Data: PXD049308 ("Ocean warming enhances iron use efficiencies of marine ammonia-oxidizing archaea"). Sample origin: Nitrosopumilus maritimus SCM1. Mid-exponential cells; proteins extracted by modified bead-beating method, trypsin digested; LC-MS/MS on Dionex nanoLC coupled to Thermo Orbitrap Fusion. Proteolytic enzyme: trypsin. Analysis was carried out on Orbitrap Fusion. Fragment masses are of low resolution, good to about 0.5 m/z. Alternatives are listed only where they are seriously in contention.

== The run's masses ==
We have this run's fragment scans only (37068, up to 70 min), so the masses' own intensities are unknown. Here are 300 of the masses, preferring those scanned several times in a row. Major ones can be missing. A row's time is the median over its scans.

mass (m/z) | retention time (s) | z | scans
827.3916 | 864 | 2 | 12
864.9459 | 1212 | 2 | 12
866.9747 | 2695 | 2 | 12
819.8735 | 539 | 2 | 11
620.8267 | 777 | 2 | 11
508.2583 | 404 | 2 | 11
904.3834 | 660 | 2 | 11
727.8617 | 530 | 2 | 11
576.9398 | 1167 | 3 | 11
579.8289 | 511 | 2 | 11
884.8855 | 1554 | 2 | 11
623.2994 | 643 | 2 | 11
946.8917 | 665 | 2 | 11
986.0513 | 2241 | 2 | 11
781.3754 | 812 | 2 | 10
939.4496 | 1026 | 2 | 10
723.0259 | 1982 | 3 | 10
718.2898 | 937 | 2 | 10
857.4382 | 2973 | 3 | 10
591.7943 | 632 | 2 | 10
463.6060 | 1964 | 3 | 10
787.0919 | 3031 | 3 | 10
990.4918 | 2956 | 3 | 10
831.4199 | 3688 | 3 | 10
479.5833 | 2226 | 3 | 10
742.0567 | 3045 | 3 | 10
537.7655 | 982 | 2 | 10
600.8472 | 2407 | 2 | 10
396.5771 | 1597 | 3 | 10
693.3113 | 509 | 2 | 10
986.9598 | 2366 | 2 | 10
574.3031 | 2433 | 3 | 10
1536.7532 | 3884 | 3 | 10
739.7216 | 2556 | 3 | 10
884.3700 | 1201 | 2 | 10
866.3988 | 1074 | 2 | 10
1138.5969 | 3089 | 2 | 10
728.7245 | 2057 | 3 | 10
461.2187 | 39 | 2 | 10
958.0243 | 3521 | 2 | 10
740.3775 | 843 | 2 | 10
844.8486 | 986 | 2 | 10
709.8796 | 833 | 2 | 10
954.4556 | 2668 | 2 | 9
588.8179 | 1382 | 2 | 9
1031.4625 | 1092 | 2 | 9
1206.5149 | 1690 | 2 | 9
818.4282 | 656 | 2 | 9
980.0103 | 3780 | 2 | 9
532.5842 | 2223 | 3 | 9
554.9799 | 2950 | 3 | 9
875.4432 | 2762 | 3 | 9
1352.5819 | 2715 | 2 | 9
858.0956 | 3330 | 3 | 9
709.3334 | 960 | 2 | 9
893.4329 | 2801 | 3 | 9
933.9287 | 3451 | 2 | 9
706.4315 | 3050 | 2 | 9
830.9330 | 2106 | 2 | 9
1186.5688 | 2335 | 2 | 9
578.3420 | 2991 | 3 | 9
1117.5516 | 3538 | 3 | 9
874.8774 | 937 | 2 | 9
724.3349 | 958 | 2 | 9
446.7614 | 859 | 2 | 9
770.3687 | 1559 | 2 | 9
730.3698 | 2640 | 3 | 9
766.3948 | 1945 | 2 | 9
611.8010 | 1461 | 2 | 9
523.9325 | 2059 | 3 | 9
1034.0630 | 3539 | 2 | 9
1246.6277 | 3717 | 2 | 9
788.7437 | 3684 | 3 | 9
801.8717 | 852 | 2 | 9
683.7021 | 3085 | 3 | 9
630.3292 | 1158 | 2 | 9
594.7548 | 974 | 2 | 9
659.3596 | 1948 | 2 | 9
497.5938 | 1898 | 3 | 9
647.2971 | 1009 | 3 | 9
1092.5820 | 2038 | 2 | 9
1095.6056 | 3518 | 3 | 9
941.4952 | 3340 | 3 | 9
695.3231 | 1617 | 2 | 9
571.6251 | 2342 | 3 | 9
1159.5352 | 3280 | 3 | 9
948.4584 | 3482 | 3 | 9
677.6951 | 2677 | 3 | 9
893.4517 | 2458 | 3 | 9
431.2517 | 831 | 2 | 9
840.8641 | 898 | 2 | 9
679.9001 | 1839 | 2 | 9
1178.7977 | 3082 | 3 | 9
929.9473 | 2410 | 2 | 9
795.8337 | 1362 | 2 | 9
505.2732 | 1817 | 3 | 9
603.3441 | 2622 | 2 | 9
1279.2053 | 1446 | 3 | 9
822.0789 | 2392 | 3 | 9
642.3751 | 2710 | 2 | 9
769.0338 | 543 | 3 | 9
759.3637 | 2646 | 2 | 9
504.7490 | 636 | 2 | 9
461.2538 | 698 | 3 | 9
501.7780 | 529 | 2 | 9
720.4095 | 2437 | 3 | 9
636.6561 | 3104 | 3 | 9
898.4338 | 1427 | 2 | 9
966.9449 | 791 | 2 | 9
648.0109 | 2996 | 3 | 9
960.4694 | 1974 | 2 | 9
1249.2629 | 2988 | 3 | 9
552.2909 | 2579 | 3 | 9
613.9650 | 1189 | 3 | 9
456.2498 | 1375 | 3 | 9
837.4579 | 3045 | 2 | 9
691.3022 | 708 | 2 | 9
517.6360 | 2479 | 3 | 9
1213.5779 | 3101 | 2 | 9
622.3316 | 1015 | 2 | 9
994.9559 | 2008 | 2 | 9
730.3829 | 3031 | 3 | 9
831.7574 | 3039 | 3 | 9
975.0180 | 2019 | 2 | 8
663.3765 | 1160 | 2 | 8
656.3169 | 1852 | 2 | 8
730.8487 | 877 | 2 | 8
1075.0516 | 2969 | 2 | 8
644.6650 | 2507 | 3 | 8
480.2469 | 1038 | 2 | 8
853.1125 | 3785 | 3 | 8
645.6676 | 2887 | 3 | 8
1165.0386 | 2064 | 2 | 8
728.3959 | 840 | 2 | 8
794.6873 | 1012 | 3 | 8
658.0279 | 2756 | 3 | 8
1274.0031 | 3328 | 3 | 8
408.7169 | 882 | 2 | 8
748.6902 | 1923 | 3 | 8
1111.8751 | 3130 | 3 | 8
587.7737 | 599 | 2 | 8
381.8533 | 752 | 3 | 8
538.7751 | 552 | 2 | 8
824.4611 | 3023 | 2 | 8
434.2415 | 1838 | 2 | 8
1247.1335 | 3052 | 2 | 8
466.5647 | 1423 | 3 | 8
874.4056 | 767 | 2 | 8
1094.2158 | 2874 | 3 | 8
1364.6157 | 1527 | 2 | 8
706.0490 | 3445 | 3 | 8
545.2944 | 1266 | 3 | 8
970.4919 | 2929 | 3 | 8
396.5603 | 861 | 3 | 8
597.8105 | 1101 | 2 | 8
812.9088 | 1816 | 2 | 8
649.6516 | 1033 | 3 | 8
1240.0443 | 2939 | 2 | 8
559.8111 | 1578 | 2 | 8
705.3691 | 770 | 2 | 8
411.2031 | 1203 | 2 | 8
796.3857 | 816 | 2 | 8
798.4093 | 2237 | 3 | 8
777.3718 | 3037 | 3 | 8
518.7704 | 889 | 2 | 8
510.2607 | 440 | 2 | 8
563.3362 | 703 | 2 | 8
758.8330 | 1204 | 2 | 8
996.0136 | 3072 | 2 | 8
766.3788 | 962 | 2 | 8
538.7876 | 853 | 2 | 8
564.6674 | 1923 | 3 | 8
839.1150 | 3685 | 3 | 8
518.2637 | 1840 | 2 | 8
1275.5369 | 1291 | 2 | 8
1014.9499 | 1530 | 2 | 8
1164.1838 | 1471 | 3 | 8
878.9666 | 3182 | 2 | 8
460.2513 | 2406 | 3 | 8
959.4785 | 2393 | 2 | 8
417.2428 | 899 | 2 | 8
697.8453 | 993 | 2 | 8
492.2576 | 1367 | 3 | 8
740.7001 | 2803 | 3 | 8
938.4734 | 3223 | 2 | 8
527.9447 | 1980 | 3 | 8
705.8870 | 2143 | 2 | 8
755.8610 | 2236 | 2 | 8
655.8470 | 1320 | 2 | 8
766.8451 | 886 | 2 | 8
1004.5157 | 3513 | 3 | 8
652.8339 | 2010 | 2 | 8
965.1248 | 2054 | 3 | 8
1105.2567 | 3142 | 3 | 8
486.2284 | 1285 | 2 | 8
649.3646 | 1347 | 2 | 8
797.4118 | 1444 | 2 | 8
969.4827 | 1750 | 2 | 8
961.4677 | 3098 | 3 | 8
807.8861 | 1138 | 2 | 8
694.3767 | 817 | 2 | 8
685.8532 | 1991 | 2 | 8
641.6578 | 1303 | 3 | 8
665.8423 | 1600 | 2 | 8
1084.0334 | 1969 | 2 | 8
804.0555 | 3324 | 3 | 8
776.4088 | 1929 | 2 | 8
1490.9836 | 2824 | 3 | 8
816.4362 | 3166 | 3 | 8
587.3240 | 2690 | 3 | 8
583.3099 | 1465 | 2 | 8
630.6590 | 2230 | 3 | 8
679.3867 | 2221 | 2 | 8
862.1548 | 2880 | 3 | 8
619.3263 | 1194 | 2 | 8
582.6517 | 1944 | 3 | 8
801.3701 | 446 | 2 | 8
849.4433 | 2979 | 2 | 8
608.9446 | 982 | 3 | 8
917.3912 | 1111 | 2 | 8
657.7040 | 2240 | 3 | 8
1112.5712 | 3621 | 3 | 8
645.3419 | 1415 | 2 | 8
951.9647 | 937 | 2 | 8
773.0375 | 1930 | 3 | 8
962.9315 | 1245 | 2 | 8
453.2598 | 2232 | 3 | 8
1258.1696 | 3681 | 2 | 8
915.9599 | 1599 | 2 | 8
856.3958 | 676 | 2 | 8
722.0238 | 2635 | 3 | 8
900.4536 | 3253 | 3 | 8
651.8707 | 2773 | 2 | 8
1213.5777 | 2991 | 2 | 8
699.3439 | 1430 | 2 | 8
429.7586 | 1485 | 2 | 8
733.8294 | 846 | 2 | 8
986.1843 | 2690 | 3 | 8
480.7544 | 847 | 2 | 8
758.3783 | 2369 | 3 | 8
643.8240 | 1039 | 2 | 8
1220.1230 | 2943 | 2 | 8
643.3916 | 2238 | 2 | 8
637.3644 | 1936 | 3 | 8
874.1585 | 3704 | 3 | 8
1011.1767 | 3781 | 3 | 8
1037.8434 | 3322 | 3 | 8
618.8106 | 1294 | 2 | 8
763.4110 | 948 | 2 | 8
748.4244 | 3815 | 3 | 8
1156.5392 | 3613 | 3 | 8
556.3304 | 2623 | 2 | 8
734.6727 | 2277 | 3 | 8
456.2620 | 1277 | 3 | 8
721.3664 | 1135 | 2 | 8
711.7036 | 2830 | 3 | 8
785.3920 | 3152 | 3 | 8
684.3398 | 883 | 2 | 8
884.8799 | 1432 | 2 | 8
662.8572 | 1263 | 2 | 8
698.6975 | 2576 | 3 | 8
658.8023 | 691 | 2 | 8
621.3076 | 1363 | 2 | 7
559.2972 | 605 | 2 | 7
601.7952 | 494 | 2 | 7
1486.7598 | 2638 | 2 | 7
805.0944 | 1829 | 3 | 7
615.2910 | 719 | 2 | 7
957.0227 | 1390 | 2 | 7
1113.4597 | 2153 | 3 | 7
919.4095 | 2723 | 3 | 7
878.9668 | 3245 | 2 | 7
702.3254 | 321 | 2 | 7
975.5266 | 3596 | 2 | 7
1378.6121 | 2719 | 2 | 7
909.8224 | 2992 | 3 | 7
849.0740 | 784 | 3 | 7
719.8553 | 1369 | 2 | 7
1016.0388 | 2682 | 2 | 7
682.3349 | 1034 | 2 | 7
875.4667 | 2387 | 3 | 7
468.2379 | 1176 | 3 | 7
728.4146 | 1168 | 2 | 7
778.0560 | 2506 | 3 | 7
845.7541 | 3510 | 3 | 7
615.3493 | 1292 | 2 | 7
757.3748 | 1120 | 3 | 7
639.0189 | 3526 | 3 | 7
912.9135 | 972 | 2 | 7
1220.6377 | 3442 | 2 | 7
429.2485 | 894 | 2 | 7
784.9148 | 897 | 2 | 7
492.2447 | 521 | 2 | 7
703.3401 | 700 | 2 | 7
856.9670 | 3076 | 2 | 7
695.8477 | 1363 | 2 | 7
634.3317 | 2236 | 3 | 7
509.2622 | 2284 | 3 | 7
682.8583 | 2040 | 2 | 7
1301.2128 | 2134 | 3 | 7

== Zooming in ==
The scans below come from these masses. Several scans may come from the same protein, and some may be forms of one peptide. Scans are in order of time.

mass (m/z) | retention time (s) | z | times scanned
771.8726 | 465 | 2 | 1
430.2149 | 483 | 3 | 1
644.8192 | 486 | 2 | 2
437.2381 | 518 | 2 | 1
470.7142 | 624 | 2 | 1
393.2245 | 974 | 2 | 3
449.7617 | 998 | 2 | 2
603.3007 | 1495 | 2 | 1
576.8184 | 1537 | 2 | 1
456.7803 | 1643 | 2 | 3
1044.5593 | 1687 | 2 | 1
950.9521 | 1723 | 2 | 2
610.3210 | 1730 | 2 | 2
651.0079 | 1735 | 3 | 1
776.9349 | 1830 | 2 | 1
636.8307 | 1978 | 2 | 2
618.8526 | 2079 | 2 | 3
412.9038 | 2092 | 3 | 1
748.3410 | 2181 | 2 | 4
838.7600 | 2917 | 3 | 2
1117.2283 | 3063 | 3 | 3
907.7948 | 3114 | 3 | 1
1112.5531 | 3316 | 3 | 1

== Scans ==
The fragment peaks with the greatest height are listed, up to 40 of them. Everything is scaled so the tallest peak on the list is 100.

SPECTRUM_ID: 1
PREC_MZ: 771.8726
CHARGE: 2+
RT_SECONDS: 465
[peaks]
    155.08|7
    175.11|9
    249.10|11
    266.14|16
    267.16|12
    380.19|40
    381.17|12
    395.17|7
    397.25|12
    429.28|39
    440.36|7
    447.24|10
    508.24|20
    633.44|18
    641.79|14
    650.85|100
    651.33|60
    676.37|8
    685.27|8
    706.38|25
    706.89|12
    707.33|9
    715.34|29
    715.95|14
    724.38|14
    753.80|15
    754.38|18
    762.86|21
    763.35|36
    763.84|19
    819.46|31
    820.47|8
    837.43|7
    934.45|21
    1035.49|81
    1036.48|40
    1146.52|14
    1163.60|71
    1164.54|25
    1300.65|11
Ion assignments:
175.11 → y1 +R
447.24 → y4 +NGT
819.46 → y7 +LC[+57.0215]V
934.45 → y8 +D
1035.49 → y9 +T
1163.60 → y10 +Q
1300.65 → y11 +H
650.85 → y11++
715.34 → y12++ +E
380.19 → b3 +IEH
508.24 → b4 +Q
724.38 → b6 +TD
837.43 → b7 +L
429.28 → y4-H2O
1146.52 → y10-NH3
641.79 → y11-H2O++
706.38 → y6 or b6-H2O
763.35 → precursor-H2O++
381.17 → b3 iso1
1036.48 → y9 iso1
1164.54 → y10 iso1
Possible peptides:
  IEHQTDLC[+57.0215]VNGTR | very strong
Source protein: GTP-binding protein HSR1-related (Nmar_1534, A9A4X6)

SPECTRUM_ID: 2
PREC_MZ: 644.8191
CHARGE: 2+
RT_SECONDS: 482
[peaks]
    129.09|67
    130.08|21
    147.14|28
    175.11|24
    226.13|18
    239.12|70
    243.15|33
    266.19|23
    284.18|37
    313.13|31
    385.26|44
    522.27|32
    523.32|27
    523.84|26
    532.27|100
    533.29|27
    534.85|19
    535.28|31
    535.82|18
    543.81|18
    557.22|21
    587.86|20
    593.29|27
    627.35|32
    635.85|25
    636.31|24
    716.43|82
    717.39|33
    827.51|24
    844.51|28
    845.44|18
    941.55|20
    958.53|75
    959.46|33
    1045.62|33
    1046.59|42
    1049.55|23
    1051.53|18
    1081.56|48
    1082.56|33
Ion assignments:
147.14 → y1 +K
284.18 → y2 +H
385.26 → y3 +T
532.27 → y4 +F
716.43 → y6 +AI
844.51 → y7 +Q
958.53 → y8 +N
543.81 → y9++ +Q
129.09 → y1-H2O
266.19 → y2-H2O
827.51 → y7-NH3
941.55 → y8-NH3
534.85 → y9-H2O++
313.13 → b3-H2O
175.11 → a2
635.85 → precursor-H2O++
533.29 → y4 iso1
717.39 → y6 iso1
845.44 → y7 iso1
959.46 → y8 iso1
Possible peptides:
  DSQNQAIFTHK | very strong
Source protein: Glutamate--tRNA ligase (gltX, A9A423)

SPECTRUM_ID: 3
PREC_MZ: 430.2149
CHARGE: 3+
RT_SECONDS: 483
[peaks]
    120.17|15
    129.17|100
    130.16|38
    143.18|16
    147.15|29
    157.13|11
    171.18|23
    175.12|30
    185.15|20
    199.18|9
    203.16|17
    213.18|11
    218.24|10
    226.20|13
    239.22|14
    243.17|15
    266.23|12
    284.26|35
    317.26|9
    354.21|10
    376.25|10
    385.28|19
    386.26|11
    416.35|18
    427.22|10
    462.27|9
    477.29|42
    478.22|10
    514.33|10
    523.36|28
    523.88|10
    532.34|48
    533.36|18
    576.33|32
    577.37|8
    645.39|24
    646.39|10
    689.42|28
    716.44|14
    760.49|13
Same neutral mass as scan 2, at another charge and at about the same time. The peaks in common include scan 2's y1, y2, y3, y4 and y6.
Ion assignments:
147.15 → y1 +K
284.26 → y2 +H
385.28 → y3 +T
532.34 → y4 +F
645.39 → y5 +I
716.44 → y6 +A
203.16 → b2 +DS
129.17 → y1-H2O
266.23 → y2-H2O
514.33 → y4-H2O
185.15 → b2-H2O
427.22 → b4-H2O
175.12 → a2
120.17 → imm F
533.36 → y4 iso1
646.39 → y5 iso1
Possible peptides:
  DSQNQAIFTHK | very strong
Source protein: Glutamate--tRNA ligase (gltX, A9A423)

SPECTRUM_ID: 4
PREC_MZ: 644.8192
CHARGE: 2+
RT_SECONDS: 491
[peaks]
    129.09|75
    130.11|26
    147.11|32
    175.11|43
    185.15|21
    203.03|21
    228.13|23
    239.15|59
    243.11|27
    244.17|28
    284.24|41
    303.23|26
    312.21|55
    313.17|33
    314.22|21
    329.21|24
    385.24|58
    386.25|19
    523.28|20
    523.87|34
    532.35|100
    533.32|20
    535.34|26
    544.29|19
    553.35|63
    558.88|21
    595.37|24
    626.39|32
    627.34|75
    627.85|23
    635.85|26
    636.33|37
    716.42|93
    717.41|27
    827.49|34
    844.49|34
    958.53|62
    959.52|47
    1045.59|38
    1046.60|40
Same precursor as scan 2 and at about the same time. The peaks in common include that scan's y1, y2, y3, y4, y6, y7, y8 and y9++.
Ion assignments:
147.11 → y1 +K
284.24 → y2 +H
385.24 → y3 +T
532.35 → y4 +F
716.42 → y6 +AI
844.49 → y7 +Q
958.53 → y8 +N
544.29 → y9++ +Q
203.03 → b2 +DS
129.09 → y1-H2O
185.15 → b2-H2O
175.11 → a2
303.23 → a3
635.85 → precursor-H2O++
386.25 → y3 iso1
533.32 → y4 iso1
717.41 → y6 iso1
959.52 → y8 iso1
Possible peptides:
  DSQNQAIFTHK | very strong
Source protein: Glutamate--tRNA ligase (gltX, A9A423)

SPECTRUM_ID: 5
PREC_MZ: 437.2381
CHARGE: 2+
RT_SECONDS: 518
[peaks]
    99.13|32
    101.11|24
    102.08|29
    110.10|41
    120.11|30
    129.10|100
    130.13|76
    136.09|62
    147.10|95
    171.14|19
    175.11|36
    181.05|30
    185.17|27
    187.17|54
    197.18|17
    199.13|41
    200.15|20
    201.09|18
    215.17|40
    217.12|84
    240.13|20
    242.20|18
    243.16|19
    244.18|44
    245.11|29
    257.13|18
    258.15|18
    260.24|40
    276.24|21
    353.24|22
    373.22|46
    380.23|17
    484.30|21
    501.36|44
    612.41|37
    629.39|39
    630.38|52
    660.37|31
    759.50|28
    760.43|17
Ion assignments:
147.10 → y1 +K
260.24 → y2 +I
501.36 → y4 +QL
629.39 → y5 +Q
245.11 → b2 +DE
129.10 → y1-H2O
242.20 → y2-H2O
243.16 → y2-NH3
484.30 → y4-NH3
217.12 → a2
373.22 → y3 or b3
Possible peptides:
  DEQQLIK | very strong
Source protein: Glutamine amidotransferase class-I (Nmar_1310, A9A2G7)

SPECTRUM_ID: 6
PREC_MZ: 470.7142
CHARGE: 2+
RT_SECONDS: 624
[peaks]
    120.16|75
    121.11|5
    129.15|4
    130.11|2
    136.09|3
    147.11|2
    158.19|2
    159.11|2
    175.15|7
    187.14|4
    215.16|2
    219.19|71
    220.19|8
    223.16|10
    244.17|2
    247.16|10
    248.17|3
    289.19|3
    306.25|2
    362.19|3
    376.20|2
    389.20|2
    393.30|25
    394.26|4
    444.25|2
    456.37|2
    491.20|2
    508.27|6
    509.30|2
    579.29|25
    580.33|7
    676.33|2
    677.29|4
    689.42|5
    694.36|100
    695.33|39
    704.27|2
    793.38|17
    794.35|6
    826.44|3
Ion assignments:
175.15 → y1 +R
306.25 → y2 +M
393.30 → y3 +S
508.27 → y4 +D
579.29 → y5 +A
694.36 → y6 +D
793.38 → y7 +V
247.16 → b2 +FV
362.19 → b3 +D
158.19 → y1-NH3
289.19 → y2-NH3
376.20 → y3-NH3
491.20 → y4-NH3
676.33 → y6-H2O
677.29 → y6-NH3
219.19 → a2
394.26 → y3 iso1
509.30 → y4 iso1
580.33 → y5 iso1
695.33 → y6 iso1
794.35 → y7 iso1
Possible peptides:
  FVDADSMR | very strong
Source protein: Glutamate--tRNA ligase (gltX, A9A423)

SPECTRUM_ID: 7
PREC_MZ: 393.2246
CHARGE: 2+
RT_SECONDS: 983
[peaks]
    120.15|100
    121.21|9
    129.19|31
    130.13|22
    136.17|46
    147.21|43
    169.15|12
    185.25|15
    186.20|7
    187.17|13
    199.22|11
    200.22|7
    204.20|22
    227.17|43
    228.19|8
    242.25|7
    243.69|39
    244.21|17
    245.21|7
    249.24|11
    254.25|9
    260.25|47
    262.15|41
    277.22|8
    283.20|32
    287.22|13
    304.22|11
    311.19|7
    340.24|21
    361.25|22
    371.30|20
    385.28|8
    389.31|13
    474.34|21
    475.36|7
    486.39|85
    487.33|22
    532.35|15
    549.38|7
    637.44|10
Ion assignments:
147.21 → y1 +K
260.25 → y2 +L
389.31 → y3 +E
486.39 → y4 +P
243.69 → y4++
187.17 → b2 +EG
129.19 → y1-H2O
242.25 → y2-H2O
371.30 → y3-H2O
169.15 → b2-H2O
487.33 → y4 iso1
Possible peptides:
  EGLPELK | very strong
Source protein: Glutamate--tRNA ligase (gltX, A9A423)

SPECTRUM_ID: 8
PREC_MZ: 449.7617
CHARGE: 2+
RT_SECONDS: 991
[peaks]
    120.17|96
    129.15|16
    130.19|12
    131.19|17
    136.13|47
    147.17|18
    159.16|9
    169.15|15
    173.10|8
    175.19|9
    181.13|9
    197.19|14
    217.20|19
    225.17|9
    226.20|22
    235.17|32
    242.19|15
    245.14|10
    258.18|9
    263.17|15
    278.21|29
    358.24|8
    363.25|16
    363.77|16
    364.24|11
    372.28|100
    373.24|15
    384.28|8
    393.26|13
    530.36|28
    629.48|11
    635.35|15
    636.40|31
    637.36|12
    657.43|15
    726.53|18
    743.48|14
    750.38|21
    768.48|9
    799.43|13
Ion assignments:
147.17 → y1 +K
372.28 → y3 +PQ
657.43 → y5 +WV
393.26 → y6++ +Q
242.19 → b2 +IQ
129.15 → y1-H2O
258.18 → y2-NH3
768.48 → y6-NH3
225.17 → b2-NH3
159.16 → imm W
373.24 → y3 iso1
Possible peptides:
  IQWVPQK | very strong
Source protein: Glutamate--tRNA ligase (gltX, A9A423)

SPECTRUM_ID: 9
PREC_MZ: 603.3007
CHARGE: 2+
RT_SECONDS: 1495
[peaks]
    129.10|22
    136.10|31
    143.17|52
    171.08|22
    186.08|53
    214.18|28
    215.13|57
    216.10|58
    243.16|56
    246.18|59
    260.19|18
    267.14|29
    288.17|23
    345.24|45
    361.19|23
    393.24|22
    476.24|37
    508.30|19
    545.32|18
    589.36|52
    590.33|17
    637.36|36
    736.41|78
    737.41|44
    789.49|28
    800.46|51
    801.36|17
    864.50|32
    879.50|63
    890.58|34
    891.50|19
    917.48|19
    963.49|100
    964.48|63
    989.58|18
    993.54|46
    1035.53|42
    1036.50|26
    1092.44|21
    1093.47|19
Ion assignments:
246.18 → y2 +AR
361.19 → y3 +D
476.24 → y4 +D
589.36 → y5 +L
736.41 → y6 +F
864.50 → y7 +Q
1035.53 → y9 +GN
171.08 → b2 +GL
143.17 → a2
590.33 → y5 iso1
737.41 → y6 iso1
1036.50 → y9 iso1
Possible peptides:
  GLGNQFLDDAR | very strong
Source protein: GTP-binding protein HSR1-related (Nmar_1534, A9A4X6)

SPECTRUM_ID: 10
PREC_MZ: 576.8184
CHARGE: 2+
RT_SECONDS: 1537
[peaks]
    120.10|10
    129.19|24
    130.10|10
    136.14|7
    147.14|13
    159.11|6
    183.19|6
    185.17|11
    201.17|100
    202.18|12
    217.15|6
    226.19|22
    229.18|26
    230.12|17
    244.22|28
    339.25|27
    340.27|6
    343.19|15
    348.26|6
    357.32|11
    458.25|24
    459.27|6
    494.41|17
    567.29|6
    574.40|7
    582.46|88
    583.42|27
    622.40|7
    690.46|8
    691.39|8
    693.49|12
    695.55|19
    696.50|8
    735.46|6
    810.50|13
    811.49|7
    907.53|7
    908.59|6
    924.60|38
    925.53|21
Ion assignments:
147.14 → y1 +K
244.22 → y2 +P
357.32 → y3 +L
582.46 → y5 +PQ
695.55 → y6 +I
348.26 → y6++
810.50 → y7 +D
924.60 → y8 +N
229.18 → b2 +DI
343.19 → b3 +N
458.25 → b4 +D
129.19 → y1-H2O
226.19 → y2-H2O
339.25 → y3-H2O
907.53 → y8-NH3
201.17 → a2
459.27 → b4 iso1
583.42 → y5 iso1
696.50 → y6 iso1
811.49 → y7 iso1
925.53 → y8 iso1
Possible peptides:
  DINDIPQLPK | very strong
Source protein: Ribosomal RNA large subunit methyltransferase N (rlmN, A9A3L9)

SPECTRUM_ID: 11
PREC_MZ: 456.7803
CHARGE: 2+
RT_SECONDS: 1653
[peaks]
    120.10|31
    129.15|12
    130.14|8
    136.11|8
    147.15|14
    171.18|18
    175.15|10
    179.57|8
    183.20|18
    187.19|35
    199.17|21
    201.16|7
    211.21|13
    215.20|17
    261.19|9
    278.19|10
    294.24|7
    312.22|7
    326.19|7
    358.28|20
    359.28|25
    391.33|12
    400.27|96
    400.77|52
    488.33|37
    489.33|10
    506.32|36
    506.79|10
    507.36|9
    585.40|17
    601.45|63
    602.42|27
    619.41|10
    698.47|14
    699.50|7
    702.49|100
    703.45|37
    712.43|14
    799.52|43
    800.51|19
Ion assignments:
175.15 → y1 +R
359.28 → y3 +AL
488.33 → y4 +E
601.45 → y5 +L
702.49 → y6 +T
799.52 → y7 +P
400.27 → y7++
211.21 → b2 +LP
312.22 → b3 +T
391.33 → y7-H2O++
294.24 → b3-H2O
183.20 → a2
489.33 → y4 iso1
602.42 → y5 iso1
703.45 → y6 iso1
800.51 → y7 iso1
Possible peptides:
  LPTLEALR | very strong
Source protein: Glutamate--tRNA ligase (gltX, A9A423)

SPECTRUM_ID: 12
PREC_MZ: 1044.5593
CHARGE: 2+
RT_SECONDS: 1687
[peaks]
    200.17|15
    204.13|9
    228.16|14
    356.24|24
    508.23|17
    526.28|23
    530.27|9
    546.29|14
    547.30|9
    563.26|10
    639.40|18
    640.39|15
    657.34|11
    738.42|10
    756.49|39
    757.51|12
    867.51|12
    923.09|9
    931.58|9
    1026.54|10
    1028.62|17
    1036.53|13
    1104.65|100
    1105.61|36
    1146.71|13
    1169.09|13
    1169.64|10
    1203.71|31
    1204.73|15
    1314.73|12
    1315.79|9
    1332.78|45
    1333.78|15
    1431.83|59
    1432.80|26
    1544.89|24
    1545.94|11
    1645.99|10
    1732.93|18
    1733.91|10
Ion assignments:
204.13 → y2 +GK
546.29 → y5 +NDL
1104.65 → y10
1203.71 → y11 +V
1332.78 → y12 +E
1431.83 → y13 +V
1544.89 → y14 +I
1645.99 → y15 +T
1732.93 → y16 +S
228.16 → b2 +NL
356.24 → b3 +Q
657.34 → b6 +STI
526.28 → b5-H2O
639.40 → b6-H2O
867.51 → b8-H2O
200.17 → a2
738.42 → b7-H2O or y7-H2O
756.49 → y7 or b7
1314.73 → b12-H2O or y12-H2O
1105.61 → y10 iso1
1204.73 → y11 iso1
1333.78 → y12 iso1
1432.80 → y13 iso1
1545.94 → y14 iso1
1733.91 → y16 iso1
Possible peptides:
  NLQSTIVEVPNHPINDLGK | very strong
Source protein: Glutamate--tRNA ligase (gltX, A9A423)

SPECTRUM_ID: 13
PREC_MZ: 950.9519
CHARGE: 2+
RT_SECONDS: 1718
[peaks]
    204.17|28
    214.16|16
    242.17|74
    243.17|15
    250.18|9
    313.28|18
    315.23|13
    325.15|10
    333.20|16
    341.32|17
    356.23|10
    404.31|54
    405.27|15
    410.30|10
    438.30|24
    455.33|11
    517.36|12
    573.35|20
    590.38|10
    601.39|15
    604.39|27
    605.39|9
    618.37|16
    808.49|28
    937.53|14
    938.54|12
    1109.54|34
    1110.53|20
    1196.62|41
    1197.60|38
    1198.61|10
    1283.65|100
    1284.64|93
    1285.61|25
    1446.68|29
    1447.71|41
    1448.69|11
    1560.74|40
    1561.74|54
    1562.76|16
Ion assignments:
204.17 → y2 +GK
333.20 → y3 +E
404.31 → y4 +A
517.36 → y5 +I
604.39 → y6 +S
808.49 → y8 +GF
937.53 → y9 +E
1109.54 → y11 +GD
1196.62 → y12 +S
1283.65 → y13 +S
1446.68 → y14 +Y
1560.74 → y15 +N
242.17 → b3 +AGI
341.32 → b4 +V
455.33 → b5 +N
618.37 → b6 +Y
315.23 → y3-H2O
438.30 → b5-NH3
601.39 → b6-NH3
214.16 → a3
313.28 → a4
590.38 → a6
405.27 → y4 iso1
605.39 → y6 iso1
1110.53 → y11 iso1
1197.60 → y12 iso1
1284.64 → y13 iso1
Possible peptides:
  AGIVNYSSGDEGFSIAEGK | very strong
Source protein: GTP-binding protein HSR1-related (Nmar_1534, A9A4X6)

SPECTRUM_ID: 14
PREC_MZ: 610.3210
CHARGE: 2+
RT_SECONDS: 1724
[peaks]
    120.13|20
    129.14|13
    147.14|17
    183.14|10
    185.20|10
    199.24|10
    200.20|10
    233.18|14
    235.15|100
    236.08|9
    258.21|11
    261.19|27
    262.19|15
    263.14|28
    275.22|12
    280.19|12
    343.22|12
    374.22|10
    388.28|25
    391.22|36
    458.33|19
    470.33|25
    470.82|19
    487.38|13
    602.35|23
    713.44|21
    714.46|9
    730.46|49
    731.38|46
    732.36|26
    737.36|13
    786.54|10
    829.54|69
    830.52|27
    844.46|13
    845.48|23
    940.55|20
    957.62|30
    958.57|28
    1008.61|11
Ion assignments:
147.14 → y1 +K
275.22 → y2 +Q
388.28 → y3 +L
487.38 → y4 +V
602.35 → y5 +D
730.46 → y6 +Q
829.54 → y7 +V
957.62 → y8 +Q
263.14 → b2 +DF
391.22 → b3 +Q
129.14 → y1-H2O
258.21 → y2-NH3
713.44 → y6-NH3
940.55 → y8-NH3
374.22 → b3-NH3
235.15 → a2
470.33 → y4-NH3 or y8-H2O++
120.13 → imm F
714.46 → y6-NH3 iso1
830.52 → y7 iso1
Possible peptides:
  DFQVQDVLQK | very strong
Source protein: GTP-binding protein HSR1-related (Nmar_1534, A9A4X6)

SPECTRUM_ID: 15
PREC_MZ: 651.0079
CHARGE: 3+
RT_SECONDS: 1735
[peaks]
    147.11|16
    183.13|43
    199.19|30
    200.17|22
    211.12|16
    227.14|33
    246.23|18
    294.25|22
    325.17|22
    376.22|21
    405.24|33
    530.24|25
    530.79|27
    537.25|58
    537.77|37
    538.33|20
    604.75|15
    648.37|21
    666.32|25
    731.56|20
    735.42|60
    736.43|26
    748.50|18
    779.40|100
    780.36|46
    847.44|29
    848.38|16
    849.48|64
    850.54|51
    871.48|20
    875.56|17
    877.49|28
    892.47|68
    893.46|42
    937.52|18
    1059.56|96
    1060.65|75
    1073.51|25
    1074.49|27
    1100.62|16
Ion assignments:
147.11 → y1 +K
294.25 → y2 +F
537.25 → y5 +AGD
735.42 → y7 +PT
849.48 → y8 +N
1059.56 → y10 +PI
530.24 → y10++
227.14 → b5++
666.32 → b7 +VN
779.40 → b8 +I
892.47 → b9 +I
211.12 → b3-H2O
648.37 → b13-H2O++ or b7-H2O
736.43 → y7 iso1
780.36 → b8 iso1
893.46 → b9 iso1
1060.65 → y10 iso1
Possible peptides:
  GNGSHVNIIPINPTAGDFK | very strong
Source protein: Ribosomal RNA large subunit methyltransferase N (rlmN, A9A3L9)

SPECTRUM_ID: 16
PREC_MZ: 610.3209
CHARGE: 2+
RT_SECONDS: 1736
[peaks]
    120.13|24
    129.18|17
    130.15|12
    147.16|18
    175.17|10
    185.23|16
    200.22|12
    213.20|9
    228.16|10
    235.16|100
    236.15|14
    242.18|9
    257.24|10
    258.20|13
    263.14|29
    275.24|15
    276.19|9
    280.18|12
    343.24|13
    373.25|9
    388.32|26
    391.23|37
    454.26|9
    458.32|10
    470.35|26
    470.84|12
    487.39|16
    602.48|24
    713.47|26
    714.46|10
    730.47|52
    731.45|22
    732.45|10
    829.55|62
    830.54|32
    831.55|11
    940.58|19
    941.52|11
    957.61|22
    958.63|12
The same precursor as scan 14 and at about the same time. The peaks in common include that scan's y1, y2, y3, y4, y5, y6, y7 and y8.
Ion assignments:
147.16 → y1 +K
275.24 → y2 +Q
388.32 → y3 +L
487.39 → y4 +V
602.48 → y5 +D
730.47 → y6 +Q
829.55 → y7 +V
957.61 → y8 +Q
263.14 → b2 +DF
391.23 → b3 +Q
129.18 → y1-H2O
257.24 → y2-H2O
258.20 → y2-NH3
713.47 → y6-NH3
940.58 → y8-NH3
373.25 → b3-H2O
235.16 → a2
470.35 → y4-NH3 or y8-H2O++
120.13 → imm F
714.46 → y6-NH3 iso1
731.45 → y6 iso1
830.54 → y7 iso1
941.52 → y8-NH3 iso1
958.63 → y8 iso1
Possible peptides:
  DFQVQDVLQK | very strong
Source protein: GTP-binding protein HSR1-related (Nmar_1534, A9A4X6)

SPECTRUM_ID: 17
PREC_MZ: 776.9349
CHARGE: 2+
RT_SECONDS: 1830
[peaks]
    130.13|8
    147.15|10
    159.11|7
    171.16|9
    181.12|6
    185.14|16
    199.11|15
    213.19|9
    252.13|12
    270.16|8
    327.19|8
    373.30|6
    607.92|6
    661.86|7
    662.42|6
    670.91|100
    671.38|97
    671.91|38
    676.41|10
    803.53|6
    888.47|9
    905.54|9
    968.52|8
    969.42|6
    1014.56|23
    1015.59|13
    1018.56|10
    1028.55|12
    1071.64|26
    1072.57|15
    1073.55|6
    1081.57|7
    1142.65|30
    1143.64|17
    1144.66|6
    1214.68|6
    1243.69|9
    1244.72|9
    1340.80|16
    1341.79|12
Ion assignments:
147.15 → y1 +K
373.30 → y3 +II
803.53 → y7
1014.56 → y9 +PN
1071.64 → y10 +G
1142.65 → y11 +A
1243.69 → y12 +T
1340.80 → y13 +P
670.91 → y13++
213.19 → b2 +LV
130.13 → y1-NH3
661.86 → y13-H2O++
185.14 → a2
1015.59 → y9 iso1
1072.57 → y10 iso1
1143.64 → y11 iso1
1244.72 → y12 iso1
1341.79 → y13 iso1
Possible peptides:
  LVPTAGPNSVEDIIK | very strong
Source protein: Ribosomal RNA large subunit methyltransferase N (rlmN, A9A3L9)

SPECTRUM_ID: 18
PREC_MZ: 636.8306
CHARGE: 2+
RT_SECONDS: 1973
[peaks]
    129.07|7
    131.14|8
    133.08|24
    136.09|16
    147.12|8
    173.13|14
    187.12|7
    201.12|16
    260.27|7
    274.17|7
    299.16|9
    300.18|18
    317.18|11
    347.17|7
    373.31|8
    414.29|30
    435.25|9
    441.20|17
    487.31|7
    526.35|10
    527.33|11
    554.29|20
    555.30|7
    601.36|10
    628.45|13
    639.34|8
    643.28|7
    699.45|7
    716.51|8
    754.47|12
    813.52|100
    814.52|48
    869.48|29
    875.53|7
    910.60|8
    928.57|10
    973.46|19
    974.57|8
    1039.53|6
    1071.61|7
Ion assignments:
147.12 → y1 +K
260.27 → y2 +I
373.31 → y3 +I
601.36 → y5 +LD
716.51 → y6 +D
813.52 → y7 +P
973.46 → y8 +C[+57.0215]
487.31 → y8++
187.12 → b2 +AD
300.18 → b3 +L
129.07 → y1-H2O
699.45 → y6-NH3
814.52 → y7 iso1
974.57 → y8 iso1
Possible peptides:
  ADLC[+57.0215]PDLDIIK | very strong
Source protein: GTP-binding protein HSR1-related (Nmar_1534, A9A4X6)

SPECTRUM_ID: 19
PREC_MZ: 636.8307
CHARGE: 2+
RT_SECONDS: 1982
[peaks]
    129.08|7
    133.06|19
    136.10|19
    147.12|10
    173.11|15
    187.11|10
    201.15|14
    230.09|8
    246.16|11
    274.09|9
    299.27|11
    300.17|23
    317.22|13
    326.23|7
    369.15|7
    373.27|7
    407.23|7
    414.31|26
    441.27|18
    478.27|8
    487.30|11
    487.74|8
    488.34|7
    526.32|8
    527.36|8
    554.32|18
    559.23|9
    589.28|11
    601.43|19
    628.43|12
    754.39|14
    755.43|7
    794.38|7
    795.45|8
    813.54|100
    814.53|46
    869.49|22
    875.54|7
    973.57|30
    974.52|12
The same precursor as scan 18 and at about the same time. The peaks in common include scan 18's b2, b3, y1, y3, y5, y7, y8 and y8++.
Ion assignments:
147.12 → y1 +K
373.27 → y3 +II
488.34 → y4 +D
601.43 → y5 +L
813.54 → y7 +PD
407.23 → y7++
973.57 → y8 +C[+57.0215]
487.30 → y8++
187.11 → b2 +AD
300.17 → b3 +L
129.08 → y1-H2O
795.45 → y7-H2O
478.27 → y8-H2O++
814.53 → y7 iso1
974.52 → y8 iso1
Possible peptides:
  ADLC[+57.0215]PDLDIIK | very strong
Source protein: GTP-binding protein HSR1-related (Nmar_1534, A9A4X6)

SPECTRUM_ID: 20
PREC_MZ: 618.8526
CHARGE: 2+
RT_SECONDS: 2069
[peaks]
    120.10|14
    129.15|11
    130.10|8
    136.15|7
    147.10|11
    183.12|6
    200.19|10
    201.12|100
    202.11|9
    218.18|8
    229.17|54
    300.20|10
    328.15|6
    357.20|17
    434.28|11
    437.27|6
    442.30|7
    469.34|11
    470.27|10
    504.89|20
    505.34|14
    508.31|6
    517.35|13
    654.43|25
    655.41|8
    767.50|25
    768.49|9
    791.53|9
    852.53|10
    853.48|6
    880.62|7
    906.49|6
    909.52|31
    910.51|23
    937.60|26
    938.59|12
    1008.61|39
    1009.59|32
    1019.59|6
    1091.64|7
Ion assignments:
147.10 → y1 +K
218.18 → y2 +A
517.35 → y5 +ADI
654.43 → y6 +H
767.50 → y7 +I
880.62 → y8 +L
937.60 → y9 +G
469.34 → y9++
1008.61 → y10 +A
504.89 → y10++
229.17 → b2 +DL
300.20 → b3 +A
357.20 → b4 +G
470.27 → b5 +L
791.53 → b8 +IHA
906.49 → b9 +D
1019.59 → b10 +I
129.15 → y1-H2O
200.19 → y2-H2O
201.12 → a2
442.30 → a5
655.41 → y6 iso1
768.49 → y7 iso1
938.59 → y9 iso1
1009.59 → y10 iso1
Possible peptides:
  DLAGLIHADIAK | very strong
Source protein: GTP-binding protein HSR1-related (Nmar_1534, A9A4X6)

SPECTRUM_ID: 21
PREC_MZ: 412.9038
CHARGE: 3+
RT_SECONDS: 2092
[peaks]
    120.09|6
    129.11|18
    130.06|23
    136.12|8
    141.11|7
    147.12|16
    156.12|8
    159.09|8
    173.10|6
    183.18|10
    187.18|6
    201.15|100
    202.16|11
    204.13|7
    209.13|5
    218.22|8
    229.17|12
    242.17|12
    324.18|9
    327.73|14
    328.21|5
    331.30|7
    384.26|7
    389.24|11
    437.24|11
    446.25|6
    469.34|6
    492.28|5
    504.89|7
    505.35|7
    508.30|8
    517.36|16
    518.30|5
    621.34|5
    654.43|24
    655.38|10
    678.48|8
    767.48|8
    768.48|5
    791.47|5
The same neutral mass as scan 20, at another charge and at about the same time. The peaks in common include scan 20's b8, y1, y2, y5, y6, y7, y9++ and y10++.
Ion assignments:
147.12 → y1 +K
218.22 → y2 +A
331.30 → y3 +I
446.25 → y4 +D
517.36 → y5 +A
654.43 → y6 +H
327.73 → y6++
767.48 → y7 +I
384.26 → y7++
469.34 → y9++ +GL
504.89 → y10++ +A
229.17 → b2 +DL
791.47 → b8
129.11 → y1-H2O
130.06 → y1-NH3
201.15 → a2
518.30 → y5 iso1
655.38 → y6 iso1
768.48 → y7 iso1
Possible peptides:
  DLAGLIHADIAK | very strong
Source protein: GTP-binding protein HSR1-related (Nmar_1534, A9A4X6)

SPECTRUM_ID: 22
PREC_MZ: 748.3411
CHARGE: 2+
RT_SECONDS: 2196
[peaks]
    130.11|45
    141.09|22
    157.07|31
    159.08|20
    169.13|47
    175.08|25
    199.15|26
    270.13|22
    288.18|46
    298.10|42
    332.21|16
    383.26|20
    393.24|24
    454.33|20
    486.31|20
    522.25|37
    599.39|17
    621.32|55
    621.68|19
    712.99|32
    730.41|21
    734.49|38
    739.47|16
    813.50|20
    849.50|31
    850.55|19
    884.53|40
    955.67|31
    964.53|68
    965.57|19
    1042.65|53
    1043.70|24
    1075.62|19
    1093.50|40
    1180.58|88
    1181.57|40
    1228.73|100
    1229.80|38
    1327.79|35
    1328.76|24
Ion assignments:
175.08 → y1 +R
393.24 → y3 +FA
522.25 → y4 +E
621.32 → y5 +V
734.49 → y6 +I
849.50 → y7 +D
964.53 → y8 +D
1093.50 → y9 +E
1180.58 → y10 +S
157.07 → y1-H2O
298.10 → b2-H2O
288.18 → a2
739.47 → precursor-H2O++
159.08 → imm W
850.55 → y7 iso1
965.57 → y8 iso1
1181.57 → y10 iso1
Possible peptides:
  EWSEDDIVEFAR | very strong
Source protein: GTP-binding protein HSR1-related (Nmar_1534, A9A4X6)

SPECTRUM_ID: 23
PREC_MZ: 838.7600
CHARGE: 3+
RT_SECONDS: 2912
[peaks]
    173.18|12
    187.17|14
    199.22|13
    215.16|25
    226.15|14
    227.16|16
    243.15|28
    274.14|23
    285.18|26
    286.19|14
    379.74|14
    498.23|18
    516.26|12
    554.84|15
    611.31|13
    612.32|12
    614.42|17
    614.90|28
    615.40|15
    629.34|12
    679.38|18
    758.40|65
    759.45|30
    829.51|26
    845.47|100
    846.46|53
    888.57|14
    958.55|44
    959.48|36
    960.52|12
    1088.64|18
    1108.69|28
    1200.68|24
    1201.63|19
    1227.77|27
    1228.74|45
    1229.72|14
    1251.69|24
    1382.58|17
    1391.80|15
Ion assignments:
758.40 → y6
379.74 → y6++
1200.68 → y10
243.15 → b2 +EI
516.26 → b5 +SGE
629.34 → b6 +I
498.23 → b5-H2O
611.31 → b6-H2O
215.16 → a2
845.47 → y7 or b8
958.55 → y8 or b9
759.45 → y6 iso1
1201.63 → y10 iso1
Possible peptides:
  EISGEISEIVASVNQLSPEEQQK | strong
Source protein: Glutamate--tRNA ligase (gltX, A9A423)

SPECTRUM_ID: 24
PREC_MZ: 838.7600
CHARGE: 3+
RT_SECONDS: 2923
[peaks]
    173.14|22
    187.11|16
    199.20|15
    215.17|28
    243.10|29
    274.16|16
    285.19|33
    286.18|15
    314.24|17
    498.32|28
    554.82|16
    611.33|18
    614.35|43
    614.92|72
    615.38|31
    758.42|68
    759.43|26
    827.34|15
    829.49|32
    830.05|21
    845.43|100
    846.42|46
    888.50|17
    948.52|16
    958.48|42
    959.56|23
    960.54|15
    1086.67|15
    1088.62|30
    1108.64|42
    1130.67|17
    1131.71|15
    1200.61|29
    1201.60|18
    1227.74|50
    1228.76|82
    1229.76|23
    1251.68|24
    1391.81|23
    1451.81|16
The same precursor as scan 23 and at about the same time. The peaks in common include scan 23's b2, y6 and y10.
Ion assignments:
758.42 → y6
1086.67 → y9 +QLS
1200.61 → y10 +N
243.10 → b2 +EI
498.32 → b5-H2O
611.33 → b6-H2O
215.17 → a2
827.34 → b8-H2O or y7-H2O
845.43 → y7 or b8
958.48 → y8 or b9
759.43 → y6 iso1
1201.60 → y10 iso1
Possible peptides:
  EISGEISEIVASVNQLSPEEQQK | strong
Source protein: Glutamate--tRNA ligase (gltX, A9A423)

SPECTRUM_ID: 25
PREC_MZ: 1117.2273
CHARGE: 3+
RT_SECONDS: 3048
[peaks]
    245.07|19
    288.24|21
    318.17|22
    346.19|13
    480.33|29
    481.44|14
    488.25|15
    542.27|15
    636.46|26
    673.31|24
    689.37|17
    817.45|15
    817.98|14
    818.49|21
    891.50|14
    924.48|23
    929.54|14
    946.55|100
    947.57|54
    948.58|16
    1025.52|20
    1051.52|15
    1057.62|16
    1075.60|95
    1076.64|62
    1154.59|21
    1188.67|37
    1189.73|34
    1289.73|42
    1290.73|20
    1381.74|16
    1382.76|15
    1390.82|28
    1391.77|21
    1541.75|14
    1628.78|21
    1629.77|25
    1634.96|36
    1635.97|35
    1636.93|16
Ion assignments:
480.33 → y4
636.46 → y6 +GV
946.55 → y9 +PNV
1075.60 → y10 +E
1188.67 → y11 +I
1289.73 → y12 +T
1390.82 → y13 +T
1634.96 → y15 +PF
817.98 → y15++
891.50 → y16++ +F
1154.59 → y22++
929.54 → y9-NH3
1057.62 → y10-H2O
1381.74 → y27-H2O++
318.17 → b3-H2O
924.48 → b9-H2O
1025.52 → b10-H2O
542.27 → a5
947.57 → y9 iso1
1076.64 → y10 iso1
1189.73 → y11 iso1
1290.73 → y12 iso1
1391.77 → y13 iso1
1635.97 → y15 iso1
Possible peptides:
  STFFSAATETPVASGNFPFTTIEPNVGVAYVK | strong
Source protein: GTP-binding protein HSR1-related (Nmar_1534, A9A4X6)

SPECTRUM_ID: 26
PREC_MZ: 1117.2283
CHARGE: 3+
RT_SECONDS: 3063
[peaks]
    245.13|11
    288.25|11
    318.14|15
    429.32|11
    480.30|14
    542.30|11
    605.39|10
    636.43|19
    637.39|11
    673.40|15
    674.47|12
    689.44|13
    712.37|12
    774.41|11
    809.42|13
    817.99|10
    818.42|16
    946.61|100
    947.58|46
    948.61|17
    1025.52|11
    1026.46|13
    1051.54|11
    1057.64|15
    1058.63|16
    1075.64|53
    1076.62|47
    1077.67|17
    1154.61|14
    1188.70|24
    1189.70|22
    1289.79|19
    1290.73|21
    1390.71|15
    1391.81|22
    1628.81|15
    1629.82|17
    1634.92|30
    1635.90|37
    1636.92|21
The same precursor as scan 25 and at about the same time. The peaks in common include that scan's y4, y6, y9, y10, y11, y12, y15 and y15++.
Ion assignments:
480.30 → y4
636.43 → y6 +GV
946.61 → y9 +PNV
1075.64 → y10 +E
1188.70 → y11 +I
1289.79 → y12 +T
1634.92 → y15 +PFT
817.99 → y15++
712.37 → b7
1057.64 → y10-H2O
1058.63 → y10-NH3
318.14 → b3-H2O
1025.52 → b10-H2O
1026.46 → b10-NH3
542.30 → a5
1390.71 → y13 or y27++
947.58 → y9 iso1
1189.70 → y11 iso1
1635.90 → y15 iso1
Possible peptides:
  STFFSAATETPVASGNFPFTTIEPNVGVAYVK | strong
Source protein: GTP-binding protein HSR1-related (Nmar_1534, A9A4X6)

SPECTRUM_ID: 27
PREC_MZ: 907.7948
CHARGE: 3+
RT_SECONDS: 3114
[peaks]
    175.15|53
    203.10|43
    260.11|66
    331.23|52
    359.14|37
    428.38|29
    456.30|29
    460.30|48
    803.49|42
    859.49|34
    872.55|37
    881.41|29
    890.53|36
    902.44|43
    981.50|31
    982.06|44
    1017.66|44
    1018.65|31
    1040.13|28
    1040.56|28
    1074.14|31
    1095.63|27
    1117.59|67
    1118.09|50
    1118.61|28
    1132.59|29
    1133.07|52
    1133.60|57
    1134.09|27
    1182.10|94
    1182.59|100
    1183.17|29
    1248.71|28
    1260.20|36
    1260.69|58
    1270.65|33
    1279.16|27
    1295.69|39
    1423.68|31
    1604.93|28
Ion assignments:
460.30 → y4
890.53 → y7 +PFW
1018.65 → y8 +K
1133.60 → y9 +D
1248.71 → y10 +D
1604.93 → y14
859.49 → y15++ +L
981.50 → y17++ +ML
1074.14 → y19++ +NA
1182.59 → y21++ +ES
1260.20 → y23++ +GV
1295.69 → y24++ +A
203.10 → b2 +MA
260.11 → b3 +G
359.14 → b4 +V
872.55 → y7-H2O
1279.16 → b24-H2O++
175.15 → a2
331.23 → a4
1117.59 → b11 or y20++
Possible peptides:
  MAGVESNAMLLAADVDDKPFWLTVK | very strong
Source protein: tRNA-binding domain protein (Nmar_0597, A9A364)

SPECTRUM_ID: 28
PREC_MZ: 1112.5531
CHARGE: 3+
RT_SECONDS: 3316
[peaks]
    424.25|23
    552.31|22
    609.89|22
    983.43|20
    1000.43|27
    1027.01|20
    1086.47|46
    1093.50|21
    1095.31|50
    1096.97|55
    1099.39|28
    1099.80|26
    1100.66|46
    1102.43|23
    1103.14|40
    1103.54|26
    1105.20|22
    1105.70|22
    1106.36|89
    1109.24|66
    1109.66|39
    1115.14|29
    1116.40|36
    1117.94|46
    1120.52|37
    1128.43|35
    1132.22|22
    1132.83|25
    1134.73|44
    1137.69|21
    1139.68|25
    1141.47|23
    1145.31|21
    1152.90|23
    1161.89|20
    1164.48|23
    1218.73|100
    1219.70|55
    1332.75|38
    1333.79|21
Ion assignments:
1103.14 → y18++
424.25 → b8++
1095.31 → b19++
Possible peptides:
  YKSAVGLQFHLEVNEEMVNLWLDNTEEK | weak
  TGKFDHIVM[+15.9949]STTGSGSASKDMIGSVSNHVLQK | very weak
Source protein: Glutamine amidotransferase class-I (Nmar_1310, A9A2G7), if the peptide is right

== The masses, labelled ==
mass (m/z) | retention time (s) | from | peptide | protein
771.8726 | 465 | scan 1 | IEHQTDLC[+57.0215]VNGTR | GTP-binding protein HSR1-related (A9A4X6)
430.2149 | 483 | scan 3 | DSQNQAIFTHK | gltX
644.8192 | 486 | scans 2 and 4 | DSQNQAIFTHK | gltX
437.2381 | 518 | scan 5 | DEQQLIK | Glutamine amidotransferase class-I (A9A2G7)
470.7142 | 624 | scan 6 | FVDADSMR | gltX
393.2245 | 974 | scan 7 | EGLPELK | gltX
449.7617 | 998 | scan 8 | IQWVPQK | gltX
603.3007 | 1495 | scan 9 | GLGNQFLDDAR | GTP-binding protein HSR1-related (A9A4X6)
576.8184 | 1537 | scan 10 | DINDIPQLPK | rlmN
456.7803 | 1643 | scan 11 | LPTLEALR | gltX
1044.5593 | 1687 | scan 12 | NLQSTIVEVPNHPINDLGK | gltX
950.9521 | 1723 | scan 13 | AGIVNYSSGDEGFSIAEGK | GTP-binding protein HSR1-related (A9A4X6)
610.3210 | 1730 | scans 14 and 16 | DFQVQDVLQK | GTP-binding protein HSR1-related (A9A4X6)
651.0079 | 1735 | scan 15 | GNGSHVNIIPINPTAGDFK | rlmN
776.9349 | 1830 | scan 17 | LVPTAGPNSVEDIIK | rlmN
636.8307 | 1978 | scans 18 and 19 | ADLC[+57.0215]PDLDIIK | GTP-binding protein HSR1-related (A9A4X6)
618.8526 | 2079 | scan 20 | DLAGLIHADIAK | GTP-binding protein HSR1-related (A9A4X6)
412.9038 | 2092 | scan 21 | DLAGLIHADIAK | GTP-binding protein HSR1-related (A9A4X6)
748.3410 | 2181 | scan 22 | EWSEDDIVEFAR | GTP-binding protein HSR1-related (A9A4X6)
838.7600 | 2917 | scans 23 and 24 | EISGEISEIVASVNQLSPEEQQK | gltX
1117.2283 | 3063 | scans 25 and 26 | STFFSAATETPVASGNFPFTTIEPNVGVAYVK | GTP-binding protein HSR1-related (A9A4X6)
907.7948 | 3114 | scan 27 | MAGVESNAMLLAADVDDKPFWLTVK | tRNA-binding domain protein (A9A364)
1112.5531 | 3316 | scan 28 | YKSAVGLQFHLEVNEEMVNLWLDNTEEK (uncertain) | Glutamine amidotransferase class-I (A9A2G7), if the peptide is right

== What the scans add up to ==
- Scans 1, 9, 13, 14, 16, 18, 19, 20, 21, 22, 25 and 26: 8 peptides of GTP-binding protein HSR1-related (Nmar_1534, A9A4X6). These scans cover residues 17-48, 58-70, 91-101, 182-191, 201-212, 228-238, 261-279 and 352-363 of its 398 residues.
- Scans 2, 3, 4, 6, 7, 8, 11, 12, 23 and 24: 7 peptides of Glutamate--tRNA ligase (gltX, A9A423). These scans cover residues 46-68, 88-94, 357-364, 401-408, 422-440, 498-504 and 559-569 of its 569 residues.
- Scans 10, 15 and 17: 3 peptides of Ribosomal RNA large subunit methyltransferase N (rlmN, A9A3L9). These scans cover residues 40-49, 236-250 and 289-307 of its 351 residues.